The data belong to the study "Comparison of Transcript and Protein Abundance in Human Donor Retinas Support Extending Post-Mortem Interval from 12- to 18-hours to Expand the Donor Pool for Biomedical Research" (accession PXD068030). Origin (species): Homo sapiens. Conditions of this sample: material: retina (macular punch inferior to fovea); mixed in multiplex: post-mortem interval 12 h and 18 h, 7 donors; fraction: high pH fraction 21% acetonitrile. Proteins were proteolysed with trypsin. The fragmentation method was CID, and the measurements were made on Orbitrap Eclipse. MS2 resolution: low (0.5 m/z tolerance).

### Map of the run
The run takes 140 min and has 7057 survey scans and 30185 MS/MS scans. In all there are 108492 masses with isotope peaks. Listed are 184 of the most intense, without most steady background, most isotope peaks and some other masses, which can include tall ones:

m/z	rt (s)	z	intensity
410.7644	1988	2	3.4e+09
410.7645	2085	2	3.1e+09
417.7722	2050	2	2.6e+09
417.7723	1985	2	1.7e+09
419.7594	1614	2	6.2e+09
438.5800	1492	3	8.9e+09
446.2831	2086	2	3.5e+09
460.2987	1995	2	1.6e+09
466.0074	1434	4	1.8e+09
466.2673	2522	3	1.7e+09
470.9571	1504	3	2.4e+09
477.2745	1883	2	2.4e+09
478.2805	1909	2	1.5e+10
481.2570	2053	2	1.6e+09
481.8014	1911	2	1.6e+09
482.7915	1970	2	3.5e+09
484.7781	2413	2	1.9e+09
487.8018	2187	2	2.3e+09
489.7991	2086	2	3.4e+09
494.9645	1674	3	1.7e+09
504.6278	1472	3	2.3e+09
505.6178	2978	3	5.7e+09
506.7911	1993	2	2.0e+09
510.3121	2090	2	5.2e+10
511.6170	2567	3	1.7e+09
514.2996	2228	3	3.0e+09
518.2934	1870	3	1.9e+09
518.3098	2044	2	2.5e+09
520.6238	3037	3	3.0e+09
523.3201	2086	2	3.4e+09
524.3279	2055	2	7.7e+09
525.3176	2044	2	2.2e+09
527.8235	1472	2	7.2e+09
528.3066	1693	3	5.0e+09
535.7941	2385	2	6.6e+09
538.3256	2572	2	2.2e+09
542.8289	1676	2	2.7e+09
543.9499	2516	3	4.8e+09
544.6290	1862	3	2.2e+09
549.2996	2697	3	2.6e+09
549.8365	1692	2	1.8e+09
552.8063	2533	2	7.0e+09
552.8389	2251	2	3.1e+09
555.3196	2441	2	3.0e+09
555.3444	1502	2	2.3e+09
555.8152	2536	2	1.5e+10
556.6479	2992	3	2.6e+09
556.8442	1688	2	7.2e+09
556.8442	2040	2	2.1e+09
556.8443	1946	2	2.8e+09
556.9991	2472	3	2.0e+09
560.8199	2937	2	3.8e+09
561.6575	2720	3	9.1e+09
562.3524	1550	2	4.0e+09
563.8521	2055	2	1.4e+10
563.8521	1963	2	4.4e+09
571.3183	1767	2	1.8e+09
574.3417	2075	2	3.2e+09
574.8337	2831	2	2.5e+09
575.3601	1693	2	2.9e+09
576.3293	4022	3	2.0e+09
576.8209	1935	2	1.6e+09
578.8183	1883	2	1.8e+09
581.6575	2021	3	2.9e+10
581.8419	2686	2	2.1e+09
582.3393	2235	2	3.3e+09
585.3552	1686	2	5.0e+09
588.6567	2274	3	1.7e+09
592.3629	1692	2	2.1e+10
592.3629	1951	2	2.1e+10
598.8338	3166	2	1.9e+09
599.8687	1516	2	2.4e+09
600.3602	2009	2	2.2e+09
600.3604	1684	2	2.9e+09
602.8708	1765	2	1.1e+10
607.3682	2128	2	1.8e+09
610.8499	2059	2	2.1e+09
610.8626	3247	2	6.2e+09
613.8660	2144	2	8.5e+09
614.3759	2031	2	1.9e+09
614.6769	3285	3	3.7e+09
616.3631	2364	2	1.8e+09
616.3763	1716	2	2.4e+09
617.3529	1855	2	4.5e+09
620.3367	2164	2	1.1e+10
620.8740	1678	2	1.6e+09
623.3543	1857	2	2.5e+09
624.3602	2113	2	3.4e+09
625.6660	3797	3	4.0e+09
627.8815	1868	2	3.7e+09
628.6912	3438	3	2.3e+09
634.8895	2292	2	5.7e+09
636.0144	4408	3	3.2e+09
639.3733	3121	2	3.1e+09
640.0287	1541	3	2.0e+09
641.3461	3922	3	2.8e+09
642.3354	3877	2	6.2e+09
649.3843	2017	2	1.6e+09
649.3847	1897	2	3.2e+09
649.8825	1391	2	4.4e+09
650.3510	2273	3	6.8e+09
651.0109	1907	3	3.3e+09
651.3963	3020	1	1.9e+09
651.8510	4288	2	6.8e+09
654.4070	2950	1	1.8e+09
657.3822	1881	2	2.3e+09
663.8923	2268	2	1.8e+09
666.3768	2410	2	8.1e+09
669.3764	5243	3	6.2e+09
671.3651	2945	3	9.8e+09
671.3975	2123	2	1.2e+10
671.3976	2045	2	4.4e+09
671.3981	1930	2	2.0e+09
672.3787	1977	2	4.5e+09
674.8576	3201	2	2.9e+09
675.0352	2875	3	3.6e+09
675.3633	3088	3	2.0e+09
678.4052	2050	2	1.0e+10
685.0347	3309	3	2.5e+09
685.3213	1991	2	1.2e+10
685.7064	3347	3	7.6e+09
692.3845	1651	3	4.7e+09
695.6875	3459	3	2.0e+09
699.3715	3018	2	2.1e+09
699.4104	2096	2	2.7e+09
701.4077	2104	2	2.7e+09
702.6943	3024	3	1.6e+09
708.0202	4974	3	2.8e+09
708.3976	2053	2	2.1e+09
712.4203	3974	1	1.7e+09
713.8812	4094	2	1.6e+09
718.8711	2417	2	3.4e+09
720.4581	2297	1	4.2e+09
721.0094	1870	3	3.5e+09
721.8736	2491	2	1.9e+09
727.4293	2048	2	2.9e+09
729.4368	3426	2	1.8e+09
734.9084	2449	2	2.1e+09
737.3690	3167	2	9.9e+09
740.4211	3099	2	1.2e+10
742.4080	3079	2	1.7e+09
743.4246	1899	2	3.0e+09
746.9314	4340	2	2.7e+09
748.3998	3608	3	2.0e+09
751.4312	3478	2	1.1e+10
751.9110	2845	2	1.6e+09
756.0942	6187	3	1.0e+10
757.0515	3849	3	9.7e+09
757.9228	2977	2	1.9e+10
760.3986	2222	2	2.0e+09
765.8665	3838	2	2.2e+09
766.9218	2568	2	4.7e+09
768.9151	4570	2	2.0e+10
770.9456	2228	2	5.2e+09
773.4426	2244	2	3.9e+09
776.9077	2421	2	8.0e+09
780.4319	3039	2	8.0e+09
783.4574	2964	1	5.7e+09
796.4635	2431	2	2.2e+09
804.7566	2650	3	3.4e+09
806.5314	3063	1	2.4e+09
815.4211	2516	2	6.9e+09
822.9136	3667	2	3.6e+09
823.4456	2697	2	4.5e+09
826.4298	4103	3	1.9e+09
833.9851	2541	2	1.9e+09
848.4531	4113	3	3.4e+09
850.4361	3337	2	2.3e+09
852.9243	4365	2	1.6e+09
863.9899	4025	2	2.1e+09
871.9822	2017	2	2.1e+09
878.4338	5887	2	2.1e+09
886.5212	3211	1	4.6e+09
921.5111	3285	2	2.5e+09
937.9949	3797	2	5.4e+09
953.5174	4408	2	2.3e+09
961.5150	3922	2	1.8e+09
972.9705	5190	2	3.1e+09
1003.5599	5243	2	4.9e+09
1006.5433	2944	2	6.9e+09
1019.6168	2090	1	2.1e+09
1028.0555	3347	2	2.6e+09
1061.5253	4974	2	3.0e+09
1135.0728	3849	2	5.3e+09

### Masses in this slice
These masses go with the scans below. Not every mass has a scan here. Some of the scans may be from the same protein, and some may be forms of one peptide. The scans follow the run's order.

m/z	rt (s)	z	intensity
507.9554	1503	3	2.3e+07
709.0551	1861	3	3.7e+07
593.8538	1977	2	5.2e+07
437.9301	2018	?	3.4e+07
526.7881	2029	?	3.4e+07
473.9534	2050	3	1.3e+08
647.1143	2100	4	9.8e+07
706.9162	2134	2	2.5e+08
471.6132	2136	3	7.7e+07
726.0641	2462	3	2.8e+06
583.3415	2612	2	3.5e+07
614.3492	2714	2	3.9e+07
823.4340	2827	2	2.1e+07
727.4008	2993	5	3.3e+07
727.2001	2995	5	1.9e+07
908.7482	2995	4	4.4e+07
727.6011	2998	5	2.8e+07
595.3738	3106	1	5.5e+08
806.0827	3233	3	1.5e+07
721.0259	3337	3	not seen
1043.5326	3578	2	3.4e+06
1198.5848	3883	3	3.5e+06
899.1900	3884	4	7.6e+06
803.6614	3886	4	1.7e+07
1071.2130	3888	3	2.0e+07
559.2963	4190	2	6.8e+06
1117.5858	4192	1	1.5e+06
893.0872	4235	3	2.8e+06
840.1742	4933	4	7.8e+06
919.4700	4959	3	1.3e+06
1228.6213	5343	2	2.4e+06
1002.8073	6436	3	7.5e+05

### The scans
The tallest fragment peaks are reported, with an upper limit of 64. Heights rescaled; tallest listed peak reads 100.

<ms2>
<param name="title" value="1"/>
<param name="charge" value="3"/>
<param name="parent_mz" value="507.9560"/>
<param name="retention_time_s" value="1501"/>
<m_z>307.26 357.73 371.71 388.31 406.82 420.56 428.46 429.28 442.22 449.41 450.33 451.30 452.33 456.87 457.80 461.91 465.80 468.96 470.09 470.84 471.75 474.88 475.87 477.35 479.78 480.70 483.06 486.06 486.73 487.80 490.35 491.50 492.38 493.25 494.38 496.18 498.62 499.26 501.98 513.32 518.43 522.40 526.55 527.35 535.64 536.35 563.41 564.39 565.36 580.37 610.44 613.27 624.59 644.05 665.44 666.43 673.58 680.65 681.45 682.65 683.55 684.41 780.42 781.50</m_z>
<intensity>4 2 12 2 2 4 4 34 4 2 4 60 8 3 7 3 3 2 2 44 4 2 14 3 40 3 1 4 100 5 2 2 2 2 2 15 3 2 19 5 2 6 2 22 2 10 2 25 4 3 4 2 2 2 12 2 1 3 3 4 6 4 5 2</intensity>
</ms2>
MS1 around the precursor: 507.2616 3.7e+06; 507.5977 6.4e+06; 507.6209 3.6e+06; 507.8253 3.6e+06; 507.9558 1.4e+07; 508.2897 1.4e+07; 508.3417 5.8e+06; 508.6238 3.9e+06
Explained peaks:
451.30 y1
564.39 y2
665.44 y3
780.42 y4
442.22 b1
499.26 b2
371.71 b4^2
429.28 b5^2
479.78 b6^2
536.35 b7^2
470.84 b6-18^2
527.35 b7-18^2
501.98 prec-18^3
452.33 y1 13C
565.36 y2 13C
666.43 y3 13C
781.50 y4 13C
Suggested sequence: [TMTpro]-HGNEDTIK[TMTpro] - very high, 99%

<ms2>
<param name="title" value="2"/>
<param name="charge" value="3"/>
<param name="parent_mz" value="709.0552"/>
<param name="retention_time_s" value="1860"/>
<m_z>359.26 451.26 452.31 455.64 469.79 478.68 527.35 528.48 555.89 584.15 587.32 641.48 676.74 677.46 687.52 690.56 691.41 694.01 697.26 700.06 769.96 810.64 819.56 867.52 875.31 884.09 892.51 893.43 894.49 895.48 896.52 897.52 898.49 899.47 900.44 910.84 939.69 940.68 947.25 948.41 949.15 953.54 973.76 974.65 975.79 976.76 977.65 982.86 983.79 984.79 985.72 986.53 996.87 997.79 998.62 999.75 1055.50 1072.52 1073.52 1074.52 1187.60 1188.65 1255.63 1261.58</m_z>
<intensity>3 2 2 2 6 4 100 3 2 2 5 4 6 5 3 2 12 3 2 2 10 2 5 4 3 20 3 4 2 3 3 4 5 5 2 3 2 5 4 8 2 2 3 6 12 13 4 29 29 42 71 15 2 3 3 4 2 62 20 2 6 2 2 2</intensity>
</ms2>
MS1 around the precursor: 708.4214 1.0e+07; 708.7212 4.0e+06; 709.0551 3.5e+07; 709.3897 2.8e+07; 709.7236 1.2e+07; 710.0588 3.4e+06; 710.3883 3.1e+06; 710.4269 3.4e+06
Explained peaks:
359.26 y3
587.32 y5
1072.52 y10
1187.60 y11
867.52 y13^2
469.79 b3^2
527.35 b4^2
641.48 b7^2
769.96 b9^2
819.56 b10^2
884.09 b11^2
940.68 b12^2
975.79 b13^2
1073.52 y10 13C
1188.65 y11 13C
Suggested sequence: [TMTpro]-SNK[TMTpro]DGGNQEVEIAR - very high, 99%

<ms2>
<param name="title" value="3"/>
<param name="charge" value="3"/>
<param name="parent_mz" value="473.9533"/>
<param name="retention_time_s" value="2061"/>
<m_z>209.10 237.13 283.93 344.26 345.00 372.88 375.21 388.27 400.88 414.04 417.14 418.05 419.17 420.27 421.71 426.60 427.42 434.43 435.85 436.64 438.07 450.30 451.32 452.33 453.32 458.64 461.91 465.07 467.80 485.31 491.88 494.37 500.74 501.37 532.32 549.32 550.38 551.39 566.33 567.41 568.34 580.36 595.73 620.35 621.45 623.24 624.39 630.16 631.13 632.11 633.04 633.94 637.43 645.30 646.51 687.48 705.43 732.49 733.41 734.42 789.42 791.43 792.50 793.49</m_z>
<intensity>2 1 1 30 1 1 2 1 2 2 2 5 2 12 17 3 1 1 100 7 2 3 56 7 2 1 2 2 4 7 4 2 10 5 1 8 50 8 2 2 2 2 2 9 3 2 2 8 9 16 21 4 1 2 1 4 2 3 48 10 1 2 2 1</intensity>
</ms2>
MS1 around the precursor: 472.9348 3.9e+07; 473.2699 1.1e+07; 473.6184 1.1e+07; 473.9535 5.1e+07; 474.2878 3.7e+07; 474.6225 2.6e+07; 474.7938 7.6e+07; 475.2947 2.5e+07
Explained peaks:
451.32 y1
550.38 y2
687.48 y3
344.26 y3^2
500.74 y6^2
420.27 b1
549.32 b2
620.35 b3
733.41 b4
435.85 b5^2
485.31 b6^2
452.33 y1 13C
551.39 y2 13C
621.45 b3 13C
734.42 b4 13C
Suggested sequence: [TMTpro]-DEALHVK[TMTpro] - very high, 99%

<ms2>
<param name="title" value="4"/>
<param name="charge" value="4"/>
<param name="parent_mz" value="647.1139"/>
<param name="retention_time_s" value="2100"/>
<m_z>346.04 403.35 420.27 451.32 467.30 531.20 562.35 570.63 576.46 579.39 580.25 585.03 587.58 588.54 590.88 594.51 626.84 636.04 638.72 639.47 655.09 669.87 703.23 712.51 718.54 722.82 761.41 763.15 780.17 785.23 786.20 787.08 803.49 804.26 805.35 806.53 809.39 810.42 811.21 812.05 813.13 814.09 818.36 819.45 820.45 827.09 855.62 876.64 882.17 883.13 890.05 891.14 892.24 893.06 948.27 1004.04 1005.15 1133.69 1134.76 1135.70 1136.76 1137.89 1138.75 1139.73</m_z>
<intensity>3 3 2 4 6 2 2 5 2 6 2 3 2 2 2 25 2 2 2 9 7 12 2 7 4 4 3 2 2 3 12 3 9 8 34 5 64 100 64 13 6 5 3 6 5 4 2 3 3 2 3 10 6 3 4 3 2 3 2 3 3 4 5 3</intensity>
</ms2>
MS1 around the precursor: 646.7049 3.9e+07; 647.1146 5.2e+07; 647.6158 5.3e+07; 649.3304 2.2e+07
Explained peaks:
451.32 y1
579.39 y2
805.35 y4
827.09 y9^2
420.27 b1
639.47 b8^2
855.62 b9^2
891.14 b10^2
594.51 b10^3
1004.04 b12^2
669.87 b12^3
786.20 b4-18
580.25 y2 13C
787.08 b4-18 13C
806.53 y4 13C
Suggested sequence: [TMTpro]-DRDLEQTDK[TMTpro]APEQK[TMTpro] - very high, 99%

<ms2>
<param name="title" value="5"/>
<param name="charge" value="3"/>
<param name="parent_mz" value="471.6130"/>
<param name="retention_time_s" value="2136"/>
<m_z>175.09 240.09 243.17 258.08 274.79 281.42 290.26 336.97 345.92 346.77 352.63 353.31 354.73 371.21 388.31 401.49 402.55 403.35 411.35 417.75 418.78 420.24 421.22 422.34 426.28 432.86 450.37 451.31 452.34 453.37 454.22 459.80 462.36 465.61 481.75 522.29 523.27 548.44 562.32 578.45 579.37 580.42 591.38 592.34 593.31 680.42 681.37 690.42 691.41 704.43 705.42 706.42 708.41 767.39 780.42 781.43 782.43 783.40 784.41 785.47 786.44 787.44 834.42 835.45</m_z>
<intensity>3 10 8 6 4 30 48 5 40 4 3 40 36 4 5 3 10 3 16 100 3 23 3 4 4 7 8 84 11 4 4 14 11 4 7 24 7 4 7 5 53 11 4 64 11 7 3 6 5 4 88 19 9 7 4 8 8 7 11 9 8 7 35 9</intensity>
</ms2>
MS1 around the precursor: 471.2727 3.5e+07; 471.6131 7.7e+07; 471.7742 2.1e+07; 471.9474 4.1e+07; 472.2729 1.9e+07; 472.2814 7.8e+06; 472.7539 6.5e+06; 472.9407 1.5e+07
Explained peaks:
451.31 y1
579.37 y2
290.26 y2^2
708.41 y3
354.73 y3^2
411.35 y4^2
420.24 b1
592.34 b3
705.42 b4
353.31 b4^2
834.42 b5
417.75 b5^2
481.75 b6^2
562.32 y2-17
690.42 y3-18
421.22 b1 13C
452.34 y1 13C
580.42 y2 13C
593.31 b3 13C
706.42 b4 13C
835.45 b5 13C
Suggested sequence: [TMTpro]-DTALEQK[TMTpro] - high, 95%

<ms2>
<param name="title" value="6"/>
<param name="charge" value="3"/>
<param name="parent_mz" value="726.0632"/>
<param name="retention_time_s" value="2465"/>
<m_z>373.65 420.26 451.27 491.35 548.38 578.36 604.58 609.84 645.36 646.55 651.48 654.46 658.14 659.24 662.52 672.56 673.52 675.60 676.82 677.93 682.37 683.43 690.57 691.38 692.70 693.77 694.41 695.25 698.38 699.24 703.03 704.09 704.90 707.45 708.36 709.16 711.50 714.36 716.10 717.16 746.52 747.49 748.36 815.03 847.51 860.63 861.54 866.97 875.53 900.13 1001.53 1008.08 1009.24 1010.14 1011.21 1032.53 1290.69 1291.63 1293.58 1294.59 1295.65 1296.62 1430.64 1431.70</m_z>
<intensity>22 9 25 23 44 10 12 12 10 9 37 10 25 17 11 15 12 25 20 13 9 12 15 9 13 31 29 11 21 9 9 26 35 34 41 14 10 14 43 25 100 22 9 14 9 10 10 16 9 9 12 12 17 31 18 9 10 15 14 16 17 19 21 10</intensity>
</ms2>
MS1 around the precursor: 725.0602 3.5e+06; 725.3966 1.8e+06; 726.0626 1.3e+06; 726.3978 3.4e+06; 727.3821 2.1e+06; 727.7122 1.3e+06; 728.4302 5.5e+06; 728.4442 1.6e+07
Explained peaks:
451.27 y1
548.38 y2
746.52 y4
875.53 y5
645.36 y9^2
703.03 y10^2
491.35 b2
651.48 b10^2
1430.64 b11
716.10 b11^2
815.03 b13^2
578.36 b9-18^2
747.49 y4 13C
1431.70 b11 13C
Suggested sequence: [TMTpro]-SVPSPDTANQEPTPK[TMTpro] - very high, 99%

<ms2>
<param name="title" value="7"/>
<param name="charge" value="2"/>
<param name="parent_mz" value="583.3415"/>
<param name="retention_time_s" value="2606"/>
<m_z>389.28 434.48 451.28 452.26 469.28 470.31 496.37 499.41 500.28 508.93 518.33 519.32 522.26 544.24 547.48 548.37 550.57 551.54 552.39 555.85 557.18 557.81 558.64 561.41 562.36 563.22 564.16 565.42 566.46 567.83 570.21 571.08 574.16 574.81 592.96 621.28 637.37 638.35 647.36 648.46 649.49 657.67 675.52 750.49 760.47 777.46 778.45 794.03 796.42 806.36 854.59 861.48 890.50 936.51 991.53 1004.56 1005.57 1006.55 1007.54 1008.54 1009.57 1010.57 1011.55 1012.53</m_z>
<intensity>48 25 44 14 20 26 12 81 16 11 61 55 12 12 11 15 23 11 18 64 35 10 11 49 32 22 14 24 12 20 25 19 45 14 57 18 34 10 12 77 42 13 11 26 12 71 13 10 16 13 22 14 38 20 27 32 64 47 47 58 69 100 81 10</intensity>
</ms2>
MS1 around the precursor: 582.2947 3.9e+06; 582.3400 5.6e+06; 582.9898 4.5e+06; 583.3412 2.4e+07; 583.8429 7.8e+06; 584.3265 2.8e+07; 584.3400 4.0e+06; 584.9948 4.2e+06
Explained peaks:
389.28 y3
518.33 y4
647.36 y5
760.47 y6
648.46 b3
777.46 b4
890.50 b5
991.53 b6
574.16 prec-18^2
649.49 b3 13C
778.45 b4 13C
Suggested sequence: [TMTpro]-TIEELTR - very high, 99%

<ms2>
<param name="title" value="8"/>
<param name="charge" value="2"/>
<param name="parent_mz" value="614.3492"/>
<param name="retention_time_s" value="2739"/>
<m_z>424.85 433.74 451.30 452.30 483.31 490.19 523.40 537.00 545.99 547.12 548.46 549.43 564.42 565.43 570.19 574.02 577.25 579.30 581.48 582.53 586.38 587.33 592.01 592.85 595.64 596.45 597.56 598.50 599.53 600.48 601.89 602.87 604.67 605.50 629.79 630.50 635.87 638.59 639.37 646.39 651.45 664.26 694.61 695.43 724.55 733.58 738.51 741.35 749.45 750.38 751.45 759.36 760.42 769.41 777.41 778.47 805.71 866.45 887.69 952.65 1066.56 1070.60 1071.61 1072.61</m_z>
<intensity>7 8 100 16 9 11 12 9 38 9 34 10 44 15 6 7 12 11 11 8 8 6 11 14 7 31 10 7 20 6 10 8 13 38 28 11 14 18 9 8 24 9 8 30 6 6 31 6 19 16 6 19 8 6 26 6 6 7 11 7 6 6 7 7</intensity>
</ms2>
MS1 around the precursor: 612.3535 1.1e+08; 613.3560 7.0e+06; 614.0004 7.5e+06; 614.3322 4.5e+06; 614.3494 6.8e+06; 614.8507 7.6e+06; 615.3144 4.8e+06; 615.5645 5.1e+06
Explained peaks:
451.30 y1
564.42 y2
651.45 y3
738.51 y4
866.45 y5
433.74 y5^2
483.31 y6^2
490.19 b4
577.25 b5
664.26 b6
777.41 b7
646.39 b6-18
759.36 b7-18
605.50 prec-18^2
452.30 y1 13C
565.43 y2 13C
778.47 b7 13C
Suggested sequence: FDVQSSLK[TMTpro] - very high, 99%

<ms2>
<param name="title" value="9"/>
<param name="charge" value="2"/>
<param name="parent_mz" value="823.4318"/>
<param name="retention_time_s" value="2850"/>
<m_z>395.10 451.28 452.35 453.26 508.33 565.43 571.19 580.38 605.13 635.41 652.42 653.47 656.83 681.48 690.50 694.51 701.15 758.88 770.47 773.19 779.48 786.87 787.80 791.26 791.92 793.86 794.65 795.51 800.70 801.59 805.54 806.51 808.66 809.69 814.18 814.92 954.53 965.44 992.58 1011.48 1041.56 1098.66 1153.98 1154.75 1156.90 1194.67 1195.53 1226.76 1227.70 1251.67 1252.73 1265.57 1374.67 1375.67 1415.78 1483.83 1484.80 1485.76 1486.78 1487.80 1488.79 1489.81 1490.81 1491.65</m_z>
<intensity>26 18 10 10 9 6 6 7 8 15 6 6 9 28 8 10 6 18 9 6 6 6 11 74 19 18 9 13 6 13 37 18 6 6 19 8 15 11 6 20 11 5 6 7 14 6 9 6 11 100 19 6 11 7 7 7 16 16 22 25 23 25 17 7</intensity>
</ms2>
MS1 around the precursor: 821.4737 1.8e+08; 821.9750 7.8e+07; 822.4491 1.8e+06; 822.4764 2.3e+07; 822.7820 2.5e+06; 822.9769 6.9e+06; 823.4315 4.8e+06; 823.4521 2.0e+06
Explained peaks:
451.28 y1
580.38 y2
681.48 y3
954.53 y5
1041.56 y6
1154.75 y7
1251.67 y8
690.50 y9^2
758.88 y10^2
395.10 b3
965.44 b8
1195.53 b10
1252.73 y8 13C
Suggested sequence: [Acetyl]-SHQPLSC[Carbamidomethyl]LTEK[TMTpro] - very high, 99%

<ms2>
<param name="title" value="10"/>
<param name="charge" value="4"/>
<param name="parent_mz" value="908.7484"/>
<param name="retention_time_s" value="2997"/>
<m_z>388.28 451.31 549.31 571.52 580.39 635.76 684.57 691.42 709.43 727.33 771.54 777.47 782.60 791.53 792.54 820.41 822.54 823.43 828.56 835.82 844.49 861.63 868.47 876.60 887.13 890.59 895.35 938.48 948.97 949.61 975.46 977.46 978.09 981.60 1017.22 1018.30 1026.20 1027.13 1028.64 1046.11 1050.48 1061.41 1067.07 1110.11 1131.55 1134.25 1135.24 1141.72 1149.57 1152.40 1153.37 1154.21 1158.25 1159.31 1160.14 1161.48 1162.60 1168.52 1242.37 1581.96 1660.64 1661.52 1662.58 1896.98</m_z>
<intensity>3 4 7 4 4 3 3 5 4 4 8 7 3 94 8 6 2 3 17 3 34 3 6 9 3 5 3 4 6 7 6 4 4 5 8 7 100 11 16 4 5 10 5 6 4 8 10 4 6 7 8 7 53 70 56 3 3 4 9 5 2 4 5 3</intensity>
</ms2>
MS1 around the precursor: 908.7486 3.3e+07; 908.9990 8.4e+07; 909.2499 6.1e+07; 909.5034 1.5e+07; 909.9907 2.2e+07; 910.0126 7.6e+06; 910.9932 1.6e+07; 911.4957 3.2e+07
Explained peaks:
451.31 y1
580.39 y2
709.43 y3
1141.72 y4
571.52 y4^2
771.54 y8^2
1896.98 y11
948.97 y11^2
977.46 y12^2
1026.20 y13^2
684.57 y13^3
1242.37 y14^2
828.56 y14^3
861.63 y15^3
895.35 y16^3
1028.64 y20^3
1067.07 y21^3
549.31 b2
820.41 b5
1050.48 b7
1149.57 b8
1581.96 b9
791.53 b9^2
868.47 b11^2
1046.11 b14^2
1017.22 y13-18^2
1131.55 b8-18
Suggested sequence: [TMTpro]-EDAAEETVK[TMTpro]PGPEEGTLEK[TMTpro]EEK[TMTpro] - very high, 99%

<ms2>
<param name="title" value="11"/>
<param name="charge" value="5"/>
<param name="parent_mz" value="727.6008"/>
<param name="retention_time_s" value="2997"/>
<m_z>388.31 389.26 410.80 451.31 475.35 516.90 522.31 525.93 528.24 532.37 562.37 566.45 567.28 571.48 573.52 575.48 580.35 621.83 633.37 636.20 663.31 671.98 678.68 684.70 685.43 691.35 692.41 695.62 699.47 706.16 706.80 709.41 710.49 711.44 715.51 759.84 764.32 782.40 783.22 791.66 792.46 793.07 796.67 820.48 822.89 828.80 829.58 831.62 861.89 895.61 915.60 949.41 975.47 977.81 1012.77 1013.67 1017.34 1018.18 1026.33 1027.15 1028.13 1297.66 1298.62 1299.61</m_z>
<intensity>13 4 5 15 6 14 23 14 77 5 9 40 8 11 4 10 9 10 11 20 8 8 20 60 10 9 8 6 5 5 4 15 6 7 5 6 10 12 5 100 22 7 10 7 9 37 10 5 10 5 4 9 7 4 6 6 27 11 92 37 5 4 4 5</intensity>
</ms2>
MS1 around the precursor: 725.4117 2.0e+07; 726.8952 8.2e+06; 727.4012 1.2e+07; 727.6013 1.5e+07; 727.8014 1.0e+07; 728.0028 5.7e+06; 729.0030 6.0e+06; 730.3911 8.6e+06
Explained peaks:
451.31 y1
580.35 y2
709.41 y3
571.48 y4^2
636.20 y5^2
633.37 y11^3
977.81 y12^2
1026.33 y13^2
684.70 y13^3
828.80 y14^3
861.89 y15^3
691.35 b4
820.48 b5
949.41 b6
525.93 b7^2
575.48 b8^2
791.66 b9^2
562.37 y2-18
663.31 a4
710.49 y3 13C
Suggested sequence: [TMTpro]-EDAAEETVK[TMTpro]PGPEEGTLEK[TMTpro]EEK[TMTpro] selected as M+2 - very high, 99%

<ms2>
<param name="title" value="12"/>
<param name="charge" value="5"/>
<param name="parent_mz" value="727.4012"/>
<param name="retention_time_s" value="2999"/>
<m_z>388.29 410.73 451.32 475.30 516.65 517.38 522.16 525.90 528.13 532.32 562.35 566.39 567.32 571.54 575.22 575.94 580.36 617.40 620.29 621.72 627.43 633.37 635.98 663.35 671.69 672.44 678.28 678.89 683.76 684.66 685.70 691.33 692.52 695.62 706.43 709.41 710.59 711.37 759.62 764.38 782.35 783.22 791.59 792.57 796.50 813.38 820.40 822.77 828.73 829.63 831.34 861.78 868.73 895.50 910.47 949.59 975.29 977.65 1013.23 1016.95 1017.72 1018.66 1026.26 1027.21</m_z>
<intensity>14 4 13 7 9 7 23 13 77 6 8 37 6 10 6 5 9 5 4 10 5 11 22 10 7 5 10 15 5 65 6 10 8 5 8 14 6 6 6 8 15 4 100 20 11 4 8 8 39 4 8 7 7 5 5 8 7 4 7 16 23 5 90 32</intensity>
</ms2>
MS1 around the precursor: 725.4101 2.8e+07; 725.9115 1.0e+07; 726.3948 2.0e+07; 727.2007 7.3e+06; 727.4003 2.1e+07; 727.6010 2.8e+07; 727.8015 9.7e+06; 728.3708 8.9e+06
Explained peaks:
451.32 y1
580.36 y2
709.41 y3
571.54 y4^2
635.98 y5^2
633.37 y11^3
977.65 y12^2
1026.26 y13^2
684.66 y13^3
828.73 y14^3
620.29 b3
691.33 b4
820.40 b5
791.59 b9^2
562.35 y2-18
663.35 a4
710.59 y3 13C
Suggested sequence: [TMTpro]-EDAAEETVK[TMTpro]PGPEEGTLEK[TMTpro]EEK[TMTpro] selected as M+1 - very high, 99%

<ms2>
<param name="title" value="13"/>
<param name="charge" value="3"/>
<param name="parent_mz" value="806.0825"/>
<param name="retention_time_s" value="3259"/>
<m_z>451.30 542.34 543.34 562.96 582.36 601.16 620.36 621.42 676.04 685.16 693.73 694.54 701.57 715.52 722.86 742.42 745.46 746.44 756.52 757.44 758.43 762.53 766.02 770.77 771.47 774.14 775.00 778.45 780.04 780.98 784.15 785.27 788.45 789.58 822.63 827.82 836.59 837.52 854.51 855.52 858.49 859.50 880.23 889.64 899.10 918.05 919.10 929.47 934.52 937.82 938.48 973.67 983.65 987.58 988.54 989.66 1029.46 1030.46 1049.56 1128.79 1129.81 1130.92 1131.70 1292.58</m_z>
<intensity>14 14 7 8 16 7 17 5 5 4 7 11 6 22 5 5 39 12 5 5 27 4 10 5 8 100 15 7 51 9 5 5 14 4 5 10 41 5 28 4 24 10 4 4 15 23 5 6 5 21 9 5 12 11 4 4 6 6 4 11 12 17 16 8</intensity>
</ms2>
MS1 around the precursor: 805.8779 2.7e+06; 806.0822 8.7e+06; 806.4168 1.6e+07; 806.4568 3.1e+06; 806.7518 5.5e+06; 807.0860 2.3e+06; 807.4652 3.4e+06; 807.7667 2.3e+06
Explained peaks:
451.30 y1
582.36 y2
745.46 y3
858.49 y4
987.58 y5
562.96 y6^2
899.10 y13^2
620.36 b3
934.52 b7
1049.56 b8
1292.58 b10
715.52 b11^2
780.04 b12^2
836.59 b13^2
918.05 b14^2
983.65 b15^2
621.42 b3 13C
746.44 y3 13C
859.50 y4 13C
988.54 y5 13C
Suggested sequence: [TMTpro]-SLDGASVN[Deamidated]ENHEIYMK[TMTpro] - low, 55%; else [TMTpro]-SLDGASVNEN[Deamidated]HEIYMK[TMTpro] - low, 45%

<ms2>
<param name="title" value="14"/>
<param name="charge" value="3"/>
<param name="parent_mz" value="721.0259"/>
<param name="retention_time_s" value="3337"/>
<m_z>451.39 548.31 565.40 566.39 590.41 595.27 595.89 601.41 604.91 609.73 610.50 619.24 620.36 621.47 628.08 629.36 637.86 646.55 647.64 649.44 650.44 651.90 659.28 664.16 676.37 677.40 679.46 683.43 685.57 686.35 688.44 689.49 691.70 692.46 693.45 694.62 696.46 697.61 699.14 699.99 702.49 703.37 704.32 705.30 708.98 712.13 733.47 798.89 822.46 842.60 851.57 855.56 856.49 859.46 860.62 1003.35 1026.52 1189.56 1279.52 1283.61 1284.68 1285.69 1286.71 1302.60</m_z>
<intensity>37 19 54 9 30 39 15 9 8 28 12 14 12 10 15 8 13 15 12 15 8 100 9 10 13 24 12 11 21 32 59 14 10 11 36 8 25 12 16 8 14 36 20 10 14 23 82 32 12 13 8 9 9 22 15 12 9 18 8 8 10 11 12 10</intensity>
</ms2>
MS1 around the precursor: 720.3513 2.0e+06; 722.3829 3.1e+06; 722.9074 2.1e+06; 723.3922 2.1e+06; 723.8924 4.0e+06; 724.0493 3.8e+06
Explained peaks:
451.39 y1
565.40 y2
696.46 y3
859.46 y4
1026.52 b7
1189.56 b8
595.27 b8^2
1302.60 b9
651.90 b9^2
733.47 b10^2
679.46 y3-17
688.44 y8-18^2
548.31 b3-18 or y2-17
860.62 y4 13C
Suggested sequence: [TMTpro]-SSSSDEEYIYMNK[TMTpro] - very high, 99%

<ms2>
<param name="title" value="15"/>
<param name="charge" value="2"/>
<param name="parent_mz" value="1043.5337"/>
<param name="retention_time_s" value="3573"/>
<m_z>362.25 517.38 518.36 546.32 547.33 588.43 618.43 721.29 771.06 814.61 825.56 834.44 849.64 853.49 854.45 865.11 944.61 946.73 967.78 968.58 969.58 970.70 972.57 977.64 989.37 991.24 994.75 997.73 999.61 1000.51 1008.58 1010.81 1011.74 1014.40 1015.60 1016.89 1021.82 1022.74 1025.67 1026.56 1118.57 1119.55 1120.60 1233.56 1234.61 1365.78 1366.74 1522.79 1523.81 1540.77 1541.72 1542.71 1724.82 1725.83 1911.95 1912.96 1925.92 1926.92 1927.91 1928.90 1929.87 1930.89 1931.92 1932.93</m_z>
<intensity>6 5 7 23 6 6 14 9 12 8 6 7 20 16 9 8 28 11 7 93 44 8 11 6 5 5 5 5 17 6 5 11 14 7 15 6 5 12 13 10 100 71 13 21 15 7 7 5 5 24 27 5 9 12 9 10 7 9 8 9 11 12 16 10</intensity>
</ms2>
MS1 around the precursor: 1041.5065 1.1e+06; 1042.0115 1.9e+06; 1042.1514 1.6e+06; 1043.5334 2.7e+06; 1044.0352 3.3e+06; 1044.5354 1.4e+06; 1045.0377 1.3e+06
Explained peaks:
721.29 y6
834.44 y7
1118.57 y10
1233.56 y11
1540.77 y14
771.06 y14^2
814.61 y15^2
1724.82 y16
362.25 b1
546.32 b3
853.49 b6
968.58 b7
1025.67 b8
1365.78 b11
1911.95 b16
1522.79 y14-18
1523.81 y14-17
1008.58 b8-17
518.36 a3
825.56 a6
997.73 a8
547.33 b3 13C
854.45 b6 13C
969.58 b7 13C
1026.56 b8 13C
1119.55 y10 13C
1234.61 y11 13C
1366.74 b11 13C
1541.72 y14 13C
1912.96 b16 13C
Suggested sequence: [TMTpro]-GPSPPLN[Deamidated]GNILSC[Carbamidomethyl]SPDR - very high, 98%

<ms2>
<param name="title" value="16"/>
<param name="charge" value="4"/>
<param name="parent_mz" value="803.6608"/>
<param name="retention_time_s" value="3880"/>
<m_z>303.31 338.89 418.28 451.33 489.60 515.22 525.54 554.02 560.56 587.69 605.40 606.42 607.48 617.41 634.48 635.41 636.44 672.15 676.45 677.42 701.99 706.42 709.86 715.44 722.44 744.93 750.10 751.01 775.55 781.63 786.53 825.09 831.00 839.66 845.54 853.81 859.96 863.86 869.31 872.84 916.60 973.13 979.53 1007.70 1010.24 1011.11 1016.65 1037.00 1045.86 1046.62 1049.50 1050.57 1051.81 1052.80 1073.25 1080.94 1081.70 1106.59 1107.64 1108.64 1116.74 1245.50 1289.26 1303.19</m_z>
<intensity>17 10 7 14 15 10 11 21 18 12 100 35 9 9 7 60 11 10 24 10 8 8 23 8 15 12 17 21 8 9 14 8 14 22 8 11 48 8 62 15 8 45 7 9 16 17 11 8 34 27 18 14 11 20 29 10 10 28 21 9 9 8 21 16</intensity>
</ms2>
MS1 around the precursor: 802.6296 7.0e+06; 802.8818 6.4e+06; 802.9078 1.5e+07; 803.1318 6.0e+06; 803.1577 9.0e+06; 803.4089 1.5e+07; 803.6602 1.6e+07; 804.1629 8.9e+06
Explained peaks:
451.33 y1
635.41 y3
722.44 y4
634.48 y9^2
872.84 b12^2
916.60 b13^2
973.13 b14^2
1016.65 b15^2
1073.25 b16^2
1116.74 b17^2
1245.50 b19^2
1289.26 b20^2
617.41 y3-18
1049.50 y7-18
1007.70 b15-18^2
1050.57 y7-18 13C
Suggested sequence: [TMTpro]-DRWPEVSPEDTQSLSLSEESPSK[TMTpro] - very high, 99%

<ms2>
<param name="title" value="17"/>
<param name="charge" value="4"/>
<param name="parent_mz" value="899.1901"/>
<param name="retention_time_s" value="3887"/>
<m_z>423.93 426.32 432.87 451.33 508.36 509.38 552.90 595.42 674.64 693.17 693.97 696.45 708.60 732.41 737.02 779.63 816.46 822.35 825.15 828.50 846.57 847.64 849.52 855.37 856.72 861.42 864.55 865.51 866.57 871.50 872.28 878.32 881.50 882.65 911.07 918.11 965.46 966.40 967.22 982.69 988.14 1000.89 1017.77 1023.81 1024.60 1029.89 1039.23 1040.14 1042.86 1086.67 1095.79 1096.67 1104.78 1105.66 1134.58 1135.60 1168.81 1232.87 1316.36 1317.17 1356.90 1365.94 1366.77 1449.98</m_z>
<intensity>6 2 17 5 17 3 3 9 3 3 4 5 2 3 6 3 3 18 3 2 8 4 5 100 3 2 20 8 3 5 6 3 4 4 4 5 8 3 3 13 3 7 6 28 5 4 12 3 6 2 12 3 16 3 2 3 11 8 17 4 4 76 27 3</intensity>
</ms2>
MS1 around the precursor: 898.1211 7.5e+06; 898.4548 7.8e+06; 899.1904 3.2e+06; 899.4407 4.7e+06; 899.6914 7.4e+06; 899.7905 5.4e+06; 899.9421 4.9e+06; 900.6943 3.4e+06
Explained peaks:
451.33 y1
508.36 y2
595.42 y3
696.45 y4
864.55 y6
432.87 y6^2
965.46 b8
988.14 b19^2
1095.79 b21^2
1316.36 b26^2
1365.94 b27^2
846.57 y6-18
509.38 y2 13C
847.64 y6-18 13C
865.51 y6 13C
966.40 b8 13C
Suggested sequence: FHTSTYDLPGPEGAGPFEASQPADSAVPATSGK[TMTpro] - high, 90%

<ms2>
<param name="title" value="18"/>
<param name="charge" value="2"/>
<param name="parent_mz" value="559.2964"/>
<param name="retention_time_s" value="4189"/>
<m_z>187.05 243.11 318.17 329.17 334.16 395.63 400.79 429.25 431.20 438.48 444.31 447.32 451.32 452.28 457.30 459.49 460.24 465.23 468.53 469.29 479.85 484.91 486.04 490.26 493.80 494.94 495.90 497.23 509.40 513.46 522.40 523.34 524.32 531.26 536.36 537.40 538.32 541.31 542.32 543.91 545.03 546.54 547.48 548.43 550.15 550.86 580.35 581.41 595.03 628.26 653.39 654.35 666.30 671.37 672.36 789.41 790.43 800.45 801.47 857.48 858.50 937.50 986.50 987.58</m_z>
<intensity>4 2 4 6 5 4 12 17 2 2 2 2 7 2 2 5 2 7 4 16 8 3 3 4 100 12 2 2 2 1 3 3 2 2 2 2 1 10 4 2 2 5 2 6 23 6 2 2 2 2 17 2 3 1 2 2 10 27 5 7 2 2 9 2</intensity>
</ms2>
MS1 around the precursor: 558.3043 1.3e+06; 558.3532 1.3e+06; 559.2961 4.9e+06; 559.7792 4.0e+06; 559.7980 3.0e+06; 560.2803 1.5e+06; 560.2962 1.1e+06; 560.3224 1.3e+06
Explained peaks:
318.17 y3
465.23 y4
628.26 y5
490.26 b2
653.39 b3
800.45 b4
857.48 b5
986.50 b6
334.16 a1
550.15 prec-18^2
654.35 b3 13C
801.47 b4 13C
858.50 b5 13C
987.58 b6 13C
Suggested sequence: [TMTpro]-GQYFGEL - very high, 99%

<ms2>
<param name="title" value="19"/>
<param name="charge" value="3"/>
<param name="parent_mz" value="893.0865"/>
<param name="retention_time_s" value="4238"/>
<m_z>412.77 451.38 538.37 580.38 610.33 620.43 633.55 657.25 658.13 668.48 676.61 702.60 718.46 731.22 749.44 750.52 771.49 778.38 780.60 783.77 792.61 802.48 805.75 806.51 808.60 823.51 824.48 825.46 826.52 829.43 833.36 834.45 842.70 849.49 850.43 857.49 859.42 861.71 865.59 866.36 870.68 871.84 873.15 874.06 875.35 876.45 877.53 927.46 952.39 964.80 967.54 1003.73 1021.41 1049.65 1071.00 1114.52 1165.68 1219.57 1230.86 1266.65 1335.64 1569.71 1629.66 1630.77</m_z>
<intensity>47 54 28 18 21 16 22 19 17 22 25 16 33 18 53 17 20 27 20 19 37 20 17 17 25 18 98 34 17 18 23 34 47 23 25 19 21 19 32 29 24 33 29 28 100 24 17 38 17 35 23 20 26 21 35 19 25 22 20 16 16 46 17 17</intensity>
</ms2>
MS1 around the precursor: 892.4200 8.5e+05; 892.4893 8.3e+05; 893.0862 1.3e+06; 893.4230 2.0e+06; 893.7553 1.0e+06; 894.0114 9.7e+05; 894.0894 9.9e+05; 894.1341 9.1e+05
Explained peaks:
451.38 y1
824.48 y4
412.77 y4^2
859.42 y11^2
964.80 y13^2
1021.41 y14^2
749.44 b4
1219.57 b8
610.33 b8^2
834.45 b12^2
927.46 b13^2
580.38 y2-18
850.43 y11-18^2
750.52 b4 13C
825.46 y4 13C
Suggested sequence: [TMTpro]-SDELPNQMSMDDWPEM[Oxidation]K[TMTpro] - high, 90%

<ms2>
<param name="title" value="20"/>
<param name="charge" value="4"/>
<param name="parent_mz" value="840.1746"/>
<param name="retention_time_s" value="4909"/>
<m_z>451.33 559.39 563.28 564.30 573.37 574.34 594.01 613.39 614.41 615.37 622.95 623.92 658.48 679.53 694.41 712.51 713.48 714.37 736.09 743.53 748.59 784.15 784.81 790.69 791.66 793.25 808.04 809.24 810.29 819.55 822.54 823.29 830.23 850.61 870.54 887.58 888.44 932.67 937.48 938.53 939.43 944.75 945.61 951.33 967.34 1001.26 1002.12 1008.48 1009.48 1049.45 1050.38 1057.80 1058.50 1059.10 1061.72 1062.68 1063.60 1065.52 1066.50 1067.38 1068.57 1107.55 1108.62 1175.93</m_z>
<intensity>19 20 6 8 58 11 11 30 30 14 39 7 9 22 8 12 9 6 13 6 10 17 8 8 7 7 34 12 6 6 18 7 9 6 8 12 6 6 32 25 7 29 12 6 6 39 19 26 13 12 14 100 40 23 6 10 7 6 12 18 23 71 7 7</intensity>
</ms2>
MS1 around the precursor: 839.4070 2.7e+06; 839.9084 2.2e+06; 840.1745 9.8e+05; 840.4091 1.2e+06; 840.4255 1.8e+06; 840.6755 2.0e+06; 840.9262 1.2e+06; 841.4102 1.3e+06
Explained peaks:
870.54 y8
594.01 y10^2
887.58 y15^2
944.75 y16^2
1001.26 y17^2
1057.80 y18^2
1107.55 y19^2
1175.93 y20^2
808.04 y21^3
563.28 b2
694.41 b3
822.54 b4
937.48 b5
1008.48 b6
573.37 b7^2
622.95 b8^2
679.53 b9^2
736.09 b10^2
850.61 b12^2
658.48 y11^2 or y6-18
830.23 y14^2 or b18^3
1009.48 b6 13C
Suggested sequence: [TMTpro]-EEMQDAHVILNDITEEC[Carbamidomethyl]RPPSSLITR - very high, 99%

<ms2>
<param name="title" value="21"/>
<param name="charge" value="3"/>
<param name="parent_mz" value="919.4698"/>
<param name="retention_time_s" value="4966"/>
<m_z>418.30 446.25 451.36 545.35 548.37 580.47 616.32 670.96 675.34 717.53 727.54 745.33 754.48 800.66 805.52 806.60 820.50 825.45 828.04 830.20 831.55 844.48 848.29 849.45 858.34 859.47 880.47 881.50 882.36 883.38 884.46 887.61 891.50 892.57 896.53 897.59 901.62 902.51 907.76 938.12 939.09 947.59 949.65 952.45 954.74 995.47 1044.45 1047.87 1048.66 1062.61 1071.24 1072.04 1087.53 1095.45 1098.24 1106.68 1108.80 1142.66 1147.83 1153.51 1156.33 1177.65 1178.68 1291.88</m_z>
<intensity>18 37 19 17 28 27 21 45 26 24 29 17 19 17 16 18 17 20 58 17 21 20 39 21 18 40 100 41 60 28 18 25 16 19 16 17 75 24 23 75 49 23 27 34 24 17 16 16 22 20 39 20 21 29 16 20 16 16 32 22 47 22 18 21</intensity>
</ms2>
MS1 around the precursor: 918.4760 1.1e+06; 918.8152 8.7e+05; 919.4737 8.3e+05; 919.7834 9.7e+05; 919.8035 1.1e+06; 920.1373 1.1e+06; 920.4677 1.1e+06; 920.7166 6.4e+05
Explained peaks:
446.25 y4
545.35 y5
616.32 y6
745.33 y7
859.47 y8
1044.45 y10
418.30 b1
947.59 b6
1048.66 b7
1177.65 b8
949.65 b15^2
1071.24 b17^2
1106.68 b18^2
1156.33 b19^2
1291.88 b22^2
848.29 b13-18^2 or b5
1178.68 b8 13C
Suggested sequence: [TMTpro]-LTETVVTEYLN[Deamidated]SGNANEAVN[Deamidated]GVR - low, 60%; else [TMTpro]-LTETVVTEYLNSGN[Deamidated]ANEAVN[Deamidated]GVR - very low, 25%

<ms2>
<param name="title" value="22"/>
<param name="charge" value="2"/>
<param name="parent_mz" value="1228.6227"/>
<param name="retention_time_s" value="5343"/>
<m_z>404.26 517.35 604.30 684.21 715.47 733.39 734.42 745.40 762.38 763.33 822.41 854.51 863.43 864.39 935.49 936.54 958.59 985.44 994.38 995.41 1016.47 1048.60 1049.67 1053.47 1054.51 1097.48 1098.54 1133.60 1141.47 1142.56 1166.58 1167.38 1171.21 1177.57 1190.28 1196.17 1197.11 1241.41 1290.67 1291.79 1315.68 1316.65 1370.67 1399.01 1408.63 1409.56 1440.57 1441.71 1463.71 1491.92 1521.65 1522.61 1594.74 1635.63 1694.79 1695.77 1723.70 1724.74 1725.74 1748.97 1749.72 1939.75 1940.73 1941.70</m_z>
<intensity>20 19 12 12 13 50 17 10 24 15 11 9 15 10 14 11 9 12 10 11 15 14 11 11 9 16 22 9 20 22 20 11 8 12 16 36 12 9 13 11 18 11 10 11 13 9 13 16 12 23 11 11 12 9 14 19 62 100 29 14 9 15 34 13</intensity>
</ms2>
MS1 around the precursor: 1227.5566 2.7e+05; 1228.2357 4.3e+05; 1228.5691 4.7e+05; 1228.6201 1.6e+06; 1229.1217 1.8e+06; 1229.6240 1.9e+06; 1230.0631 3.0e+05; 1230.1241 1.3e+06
Explained peaks:
762.38 y6
863.43 y7
994.38 y8
1141.47 y9
1440.57 y12
1723.70 y15
1939.75 y17
404.26 b1
517.35 b2
604.30 b3
733.39 b4
1016.47 b7
1315.68 b10
1694.79 b13
745.40 y6-17
715.47 b4-18
734.42 b4 13C
763.33 y6 13C
864.39 y7 13C
1316.65 b10 13C
1695.77 b13 13C
Suggested sequence: [TMTpro]-VISEPGEAEVFMTPEDFVR - very high, 99%

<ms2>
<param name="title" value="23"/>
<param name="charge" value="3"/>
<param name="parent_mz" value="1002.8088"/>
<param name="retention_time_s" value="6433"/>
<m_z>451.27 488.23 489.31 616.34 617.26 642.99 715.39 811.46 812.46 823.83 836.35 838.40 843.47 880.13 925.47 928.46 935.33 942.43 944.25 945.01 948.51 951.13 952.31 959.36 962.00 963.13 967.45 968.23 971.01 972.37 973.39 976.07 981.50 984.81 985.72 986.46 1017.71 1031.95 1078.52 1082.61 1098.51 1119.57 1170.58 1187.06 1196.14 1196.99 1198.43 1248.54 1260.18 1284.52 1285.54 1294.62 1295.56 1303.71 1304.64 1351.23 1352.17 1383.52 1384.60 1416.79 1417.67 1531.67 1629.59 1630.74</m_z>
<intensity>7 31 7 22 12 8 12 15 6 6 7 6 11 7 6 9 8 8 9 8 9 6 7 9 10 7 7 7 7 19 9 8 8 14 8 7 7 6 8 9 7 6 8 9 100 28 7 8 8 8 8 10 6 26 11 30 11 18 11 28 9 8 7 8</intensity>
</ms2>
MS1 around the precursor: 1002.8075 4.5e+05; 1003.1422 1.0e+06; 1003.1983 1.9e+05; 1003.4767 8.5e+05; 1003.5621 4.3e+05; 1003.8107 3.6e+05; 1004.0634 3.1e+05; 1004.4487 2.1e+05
Explained peaks:
488.23 y4
616.34 y5
715.39 y6
843.47 y7
972.37 y8
1119.57 y9
1248.54 y10
811.46 b4
1284.52 b9
1383.52 b10
1629.59 b12
944.25 b14^2
1082.61 b16^2
1196.14 b18^2
1260.18 b19^2
1303.71 b20^2
1416.79 b22^2
1031.95 y18-18^2
935.33 b14-18^2
1187.06 b18-18^2
1294.62 b20-18^2
1351.23 b21-18^2
489.31 y4 13C
617.26 y5 13C
973.39 y8 13C
1285.54 b9 13C
1384.60 b10 13C
1630.74 b12 13C
Suggested sequence: [TMTpro]-MFDLN[Deamidated]GDGEVDMEEFEQVQSIIR - moderate, 75%

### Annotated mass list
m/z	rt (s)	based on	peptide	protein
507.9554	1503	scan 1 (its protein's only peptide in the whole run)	[TMTpro]-HGNEDTIK[TMTpro]	XAB2 (rests on one peptide)
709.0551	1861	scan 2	[TMTpro]-SNK[TMTpro]DGGNQEVEIAR	PRKAR2A
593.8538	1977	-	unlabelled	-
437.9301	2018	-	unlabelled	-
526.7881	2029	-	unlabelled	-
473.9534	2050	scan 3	[TMTpro]-DEALHVK[TMTpro]	MAP1A
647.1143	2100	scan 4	[TMTpro]-DRDLEQTDK[TMTpro]APEQK[TMTpro]	MAP1A
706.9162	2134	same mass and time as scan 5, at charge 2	[TMTpro]-DTALEQK[TMTpro]	MAP1A
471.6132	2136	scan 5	[TMTpro]-DTALEQK[TMTpro]	MAP1A
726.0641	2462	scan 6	[TMTpro]-SVPSPDTANQEPTPK[TMTpro]	MAP1A
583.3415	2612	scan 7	[TMTpro]-TIEELTR	OPTN
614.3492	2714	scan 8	FDVQSSLK[TMTpro]	TPP2
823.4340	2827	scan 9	[Acetyl]-SHQPLSC[Carbamidomethyl]LTEK[TMTpro]	OPTN
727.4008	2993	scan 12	[TMTpro]-EDAAEETVK[TMTpro]PGPEEGTLEK[TMTpro]EEK[TMTpro] selected as M+1	MAP1A
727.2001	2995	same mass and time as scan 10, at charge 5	[TMTpro]-EDAAEETVK[TMTpro]PGPEEGTLEK[TMTpro]EEK[TMTpro]	MAP1A
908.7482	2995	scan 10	[TMTpro]-EDAAEETVK[TMTpro]PGPEEGTLEK[TMTpro]EEK[TMTpro]	MAP1A
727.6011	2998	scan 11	[TMTpro]-EDAAEETVK[TMTpro]PGPEEGTLEK[TMTpro]EEK[TMTpro] selected as M+2	MAP1A
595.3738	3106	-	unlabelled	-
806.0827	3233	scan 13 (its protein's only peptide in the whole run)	[TMTpro]-SLDGASVN[Deamidated]ENHEIYMK[TMTpro] (site uncertain)	EPB41L3 (or a close relative) (rests on one peptide)
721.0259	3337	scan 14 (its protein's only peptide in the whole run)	[TMTpro]-SSSSDEEYIYMNK[TMTpro]	AFAP1L2 (rests on one peptide)
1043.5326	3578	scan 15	[TMTpro]-GPSPPLN[Deamidated]GNILSC[Carbamidomethyl]SPDR	MAP1A
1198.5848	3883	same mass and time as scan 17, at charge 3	FHTSTYDLPGPEGAGPFEASQPADSAVPATSGK[TMTpro]	MAP1A
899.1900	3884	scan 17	FHTSTYDLPGPEGAGPFEASQPADSAVPATSGK[TMTpro]	MAP1A
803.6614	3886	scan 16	[TMTpro]-DRWPEVSPEDTQSLSLSEESPSK[TMTpro]	MAP1A
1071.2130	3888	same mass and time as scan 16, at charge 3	[TMTpro]-DRWPEVSPEDTQSLSLSEESPSK[TMTpro]	MAP1A
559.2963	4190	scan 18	[TMTpro]-GQYFGEL	PRKAR2A (or a close relative)
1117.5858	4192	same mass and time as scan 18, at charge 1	[TMTpro]-GQYFGEL	PRKAR2A (or a close relative)
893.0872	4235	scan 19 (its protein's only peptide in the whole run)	[TMTpro]-SDELPNQMSMDDWPEM[Oxidation]K[TMTpro]	AMACR (rests on one peptide)
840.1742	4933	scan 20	[TMTpro]-EEMQDAHVILNDITEEC[Carbamidomethyl]RPPSSLITR	ILKAP
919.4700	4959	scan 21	[TMTpro]-LTETVVTEYLN[Deamidated]SGNANEAVN[Deamidated]GVR (site uncertain)	EIF4G2
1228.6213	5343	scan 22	[TMTpro]-VISEPGEAEVFMTPEDFVR	MICU1
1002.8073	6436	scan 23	[TMTpro]-MFDLN[Deamidated]GDGEVDMEEFEQVQSIIR (uncertain)	MICU1, if the peptide is right

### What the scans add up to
- Scans 2 and 18: 2 peptides of cAMP-dependent protein kinase type II-alpha regulatory subunit (PRKAR2A, P13861). These scans cover residues 316-329 and 333-339 of its 404 residues. 1 of the peptides could also come from a close relative.
- Scans 3, 4, 5, 6, 10, 11, 12, 15, 16 and 17: 8 peptides of Microtubule-associated protein 1A (MAP1A, P78559). These scans cover residues 768-800, 1042-1063, 1157-1171, 1184-1206, 1391-1397, 1419-1425, 1520-1533 and 2072-2088 of its 2803 residues.
- Scans 7 and 9: 2 peptides of Optineurin (OPTN, Q96CV9). These scans cover residues 2-12 and 406-412 of its 577 residues.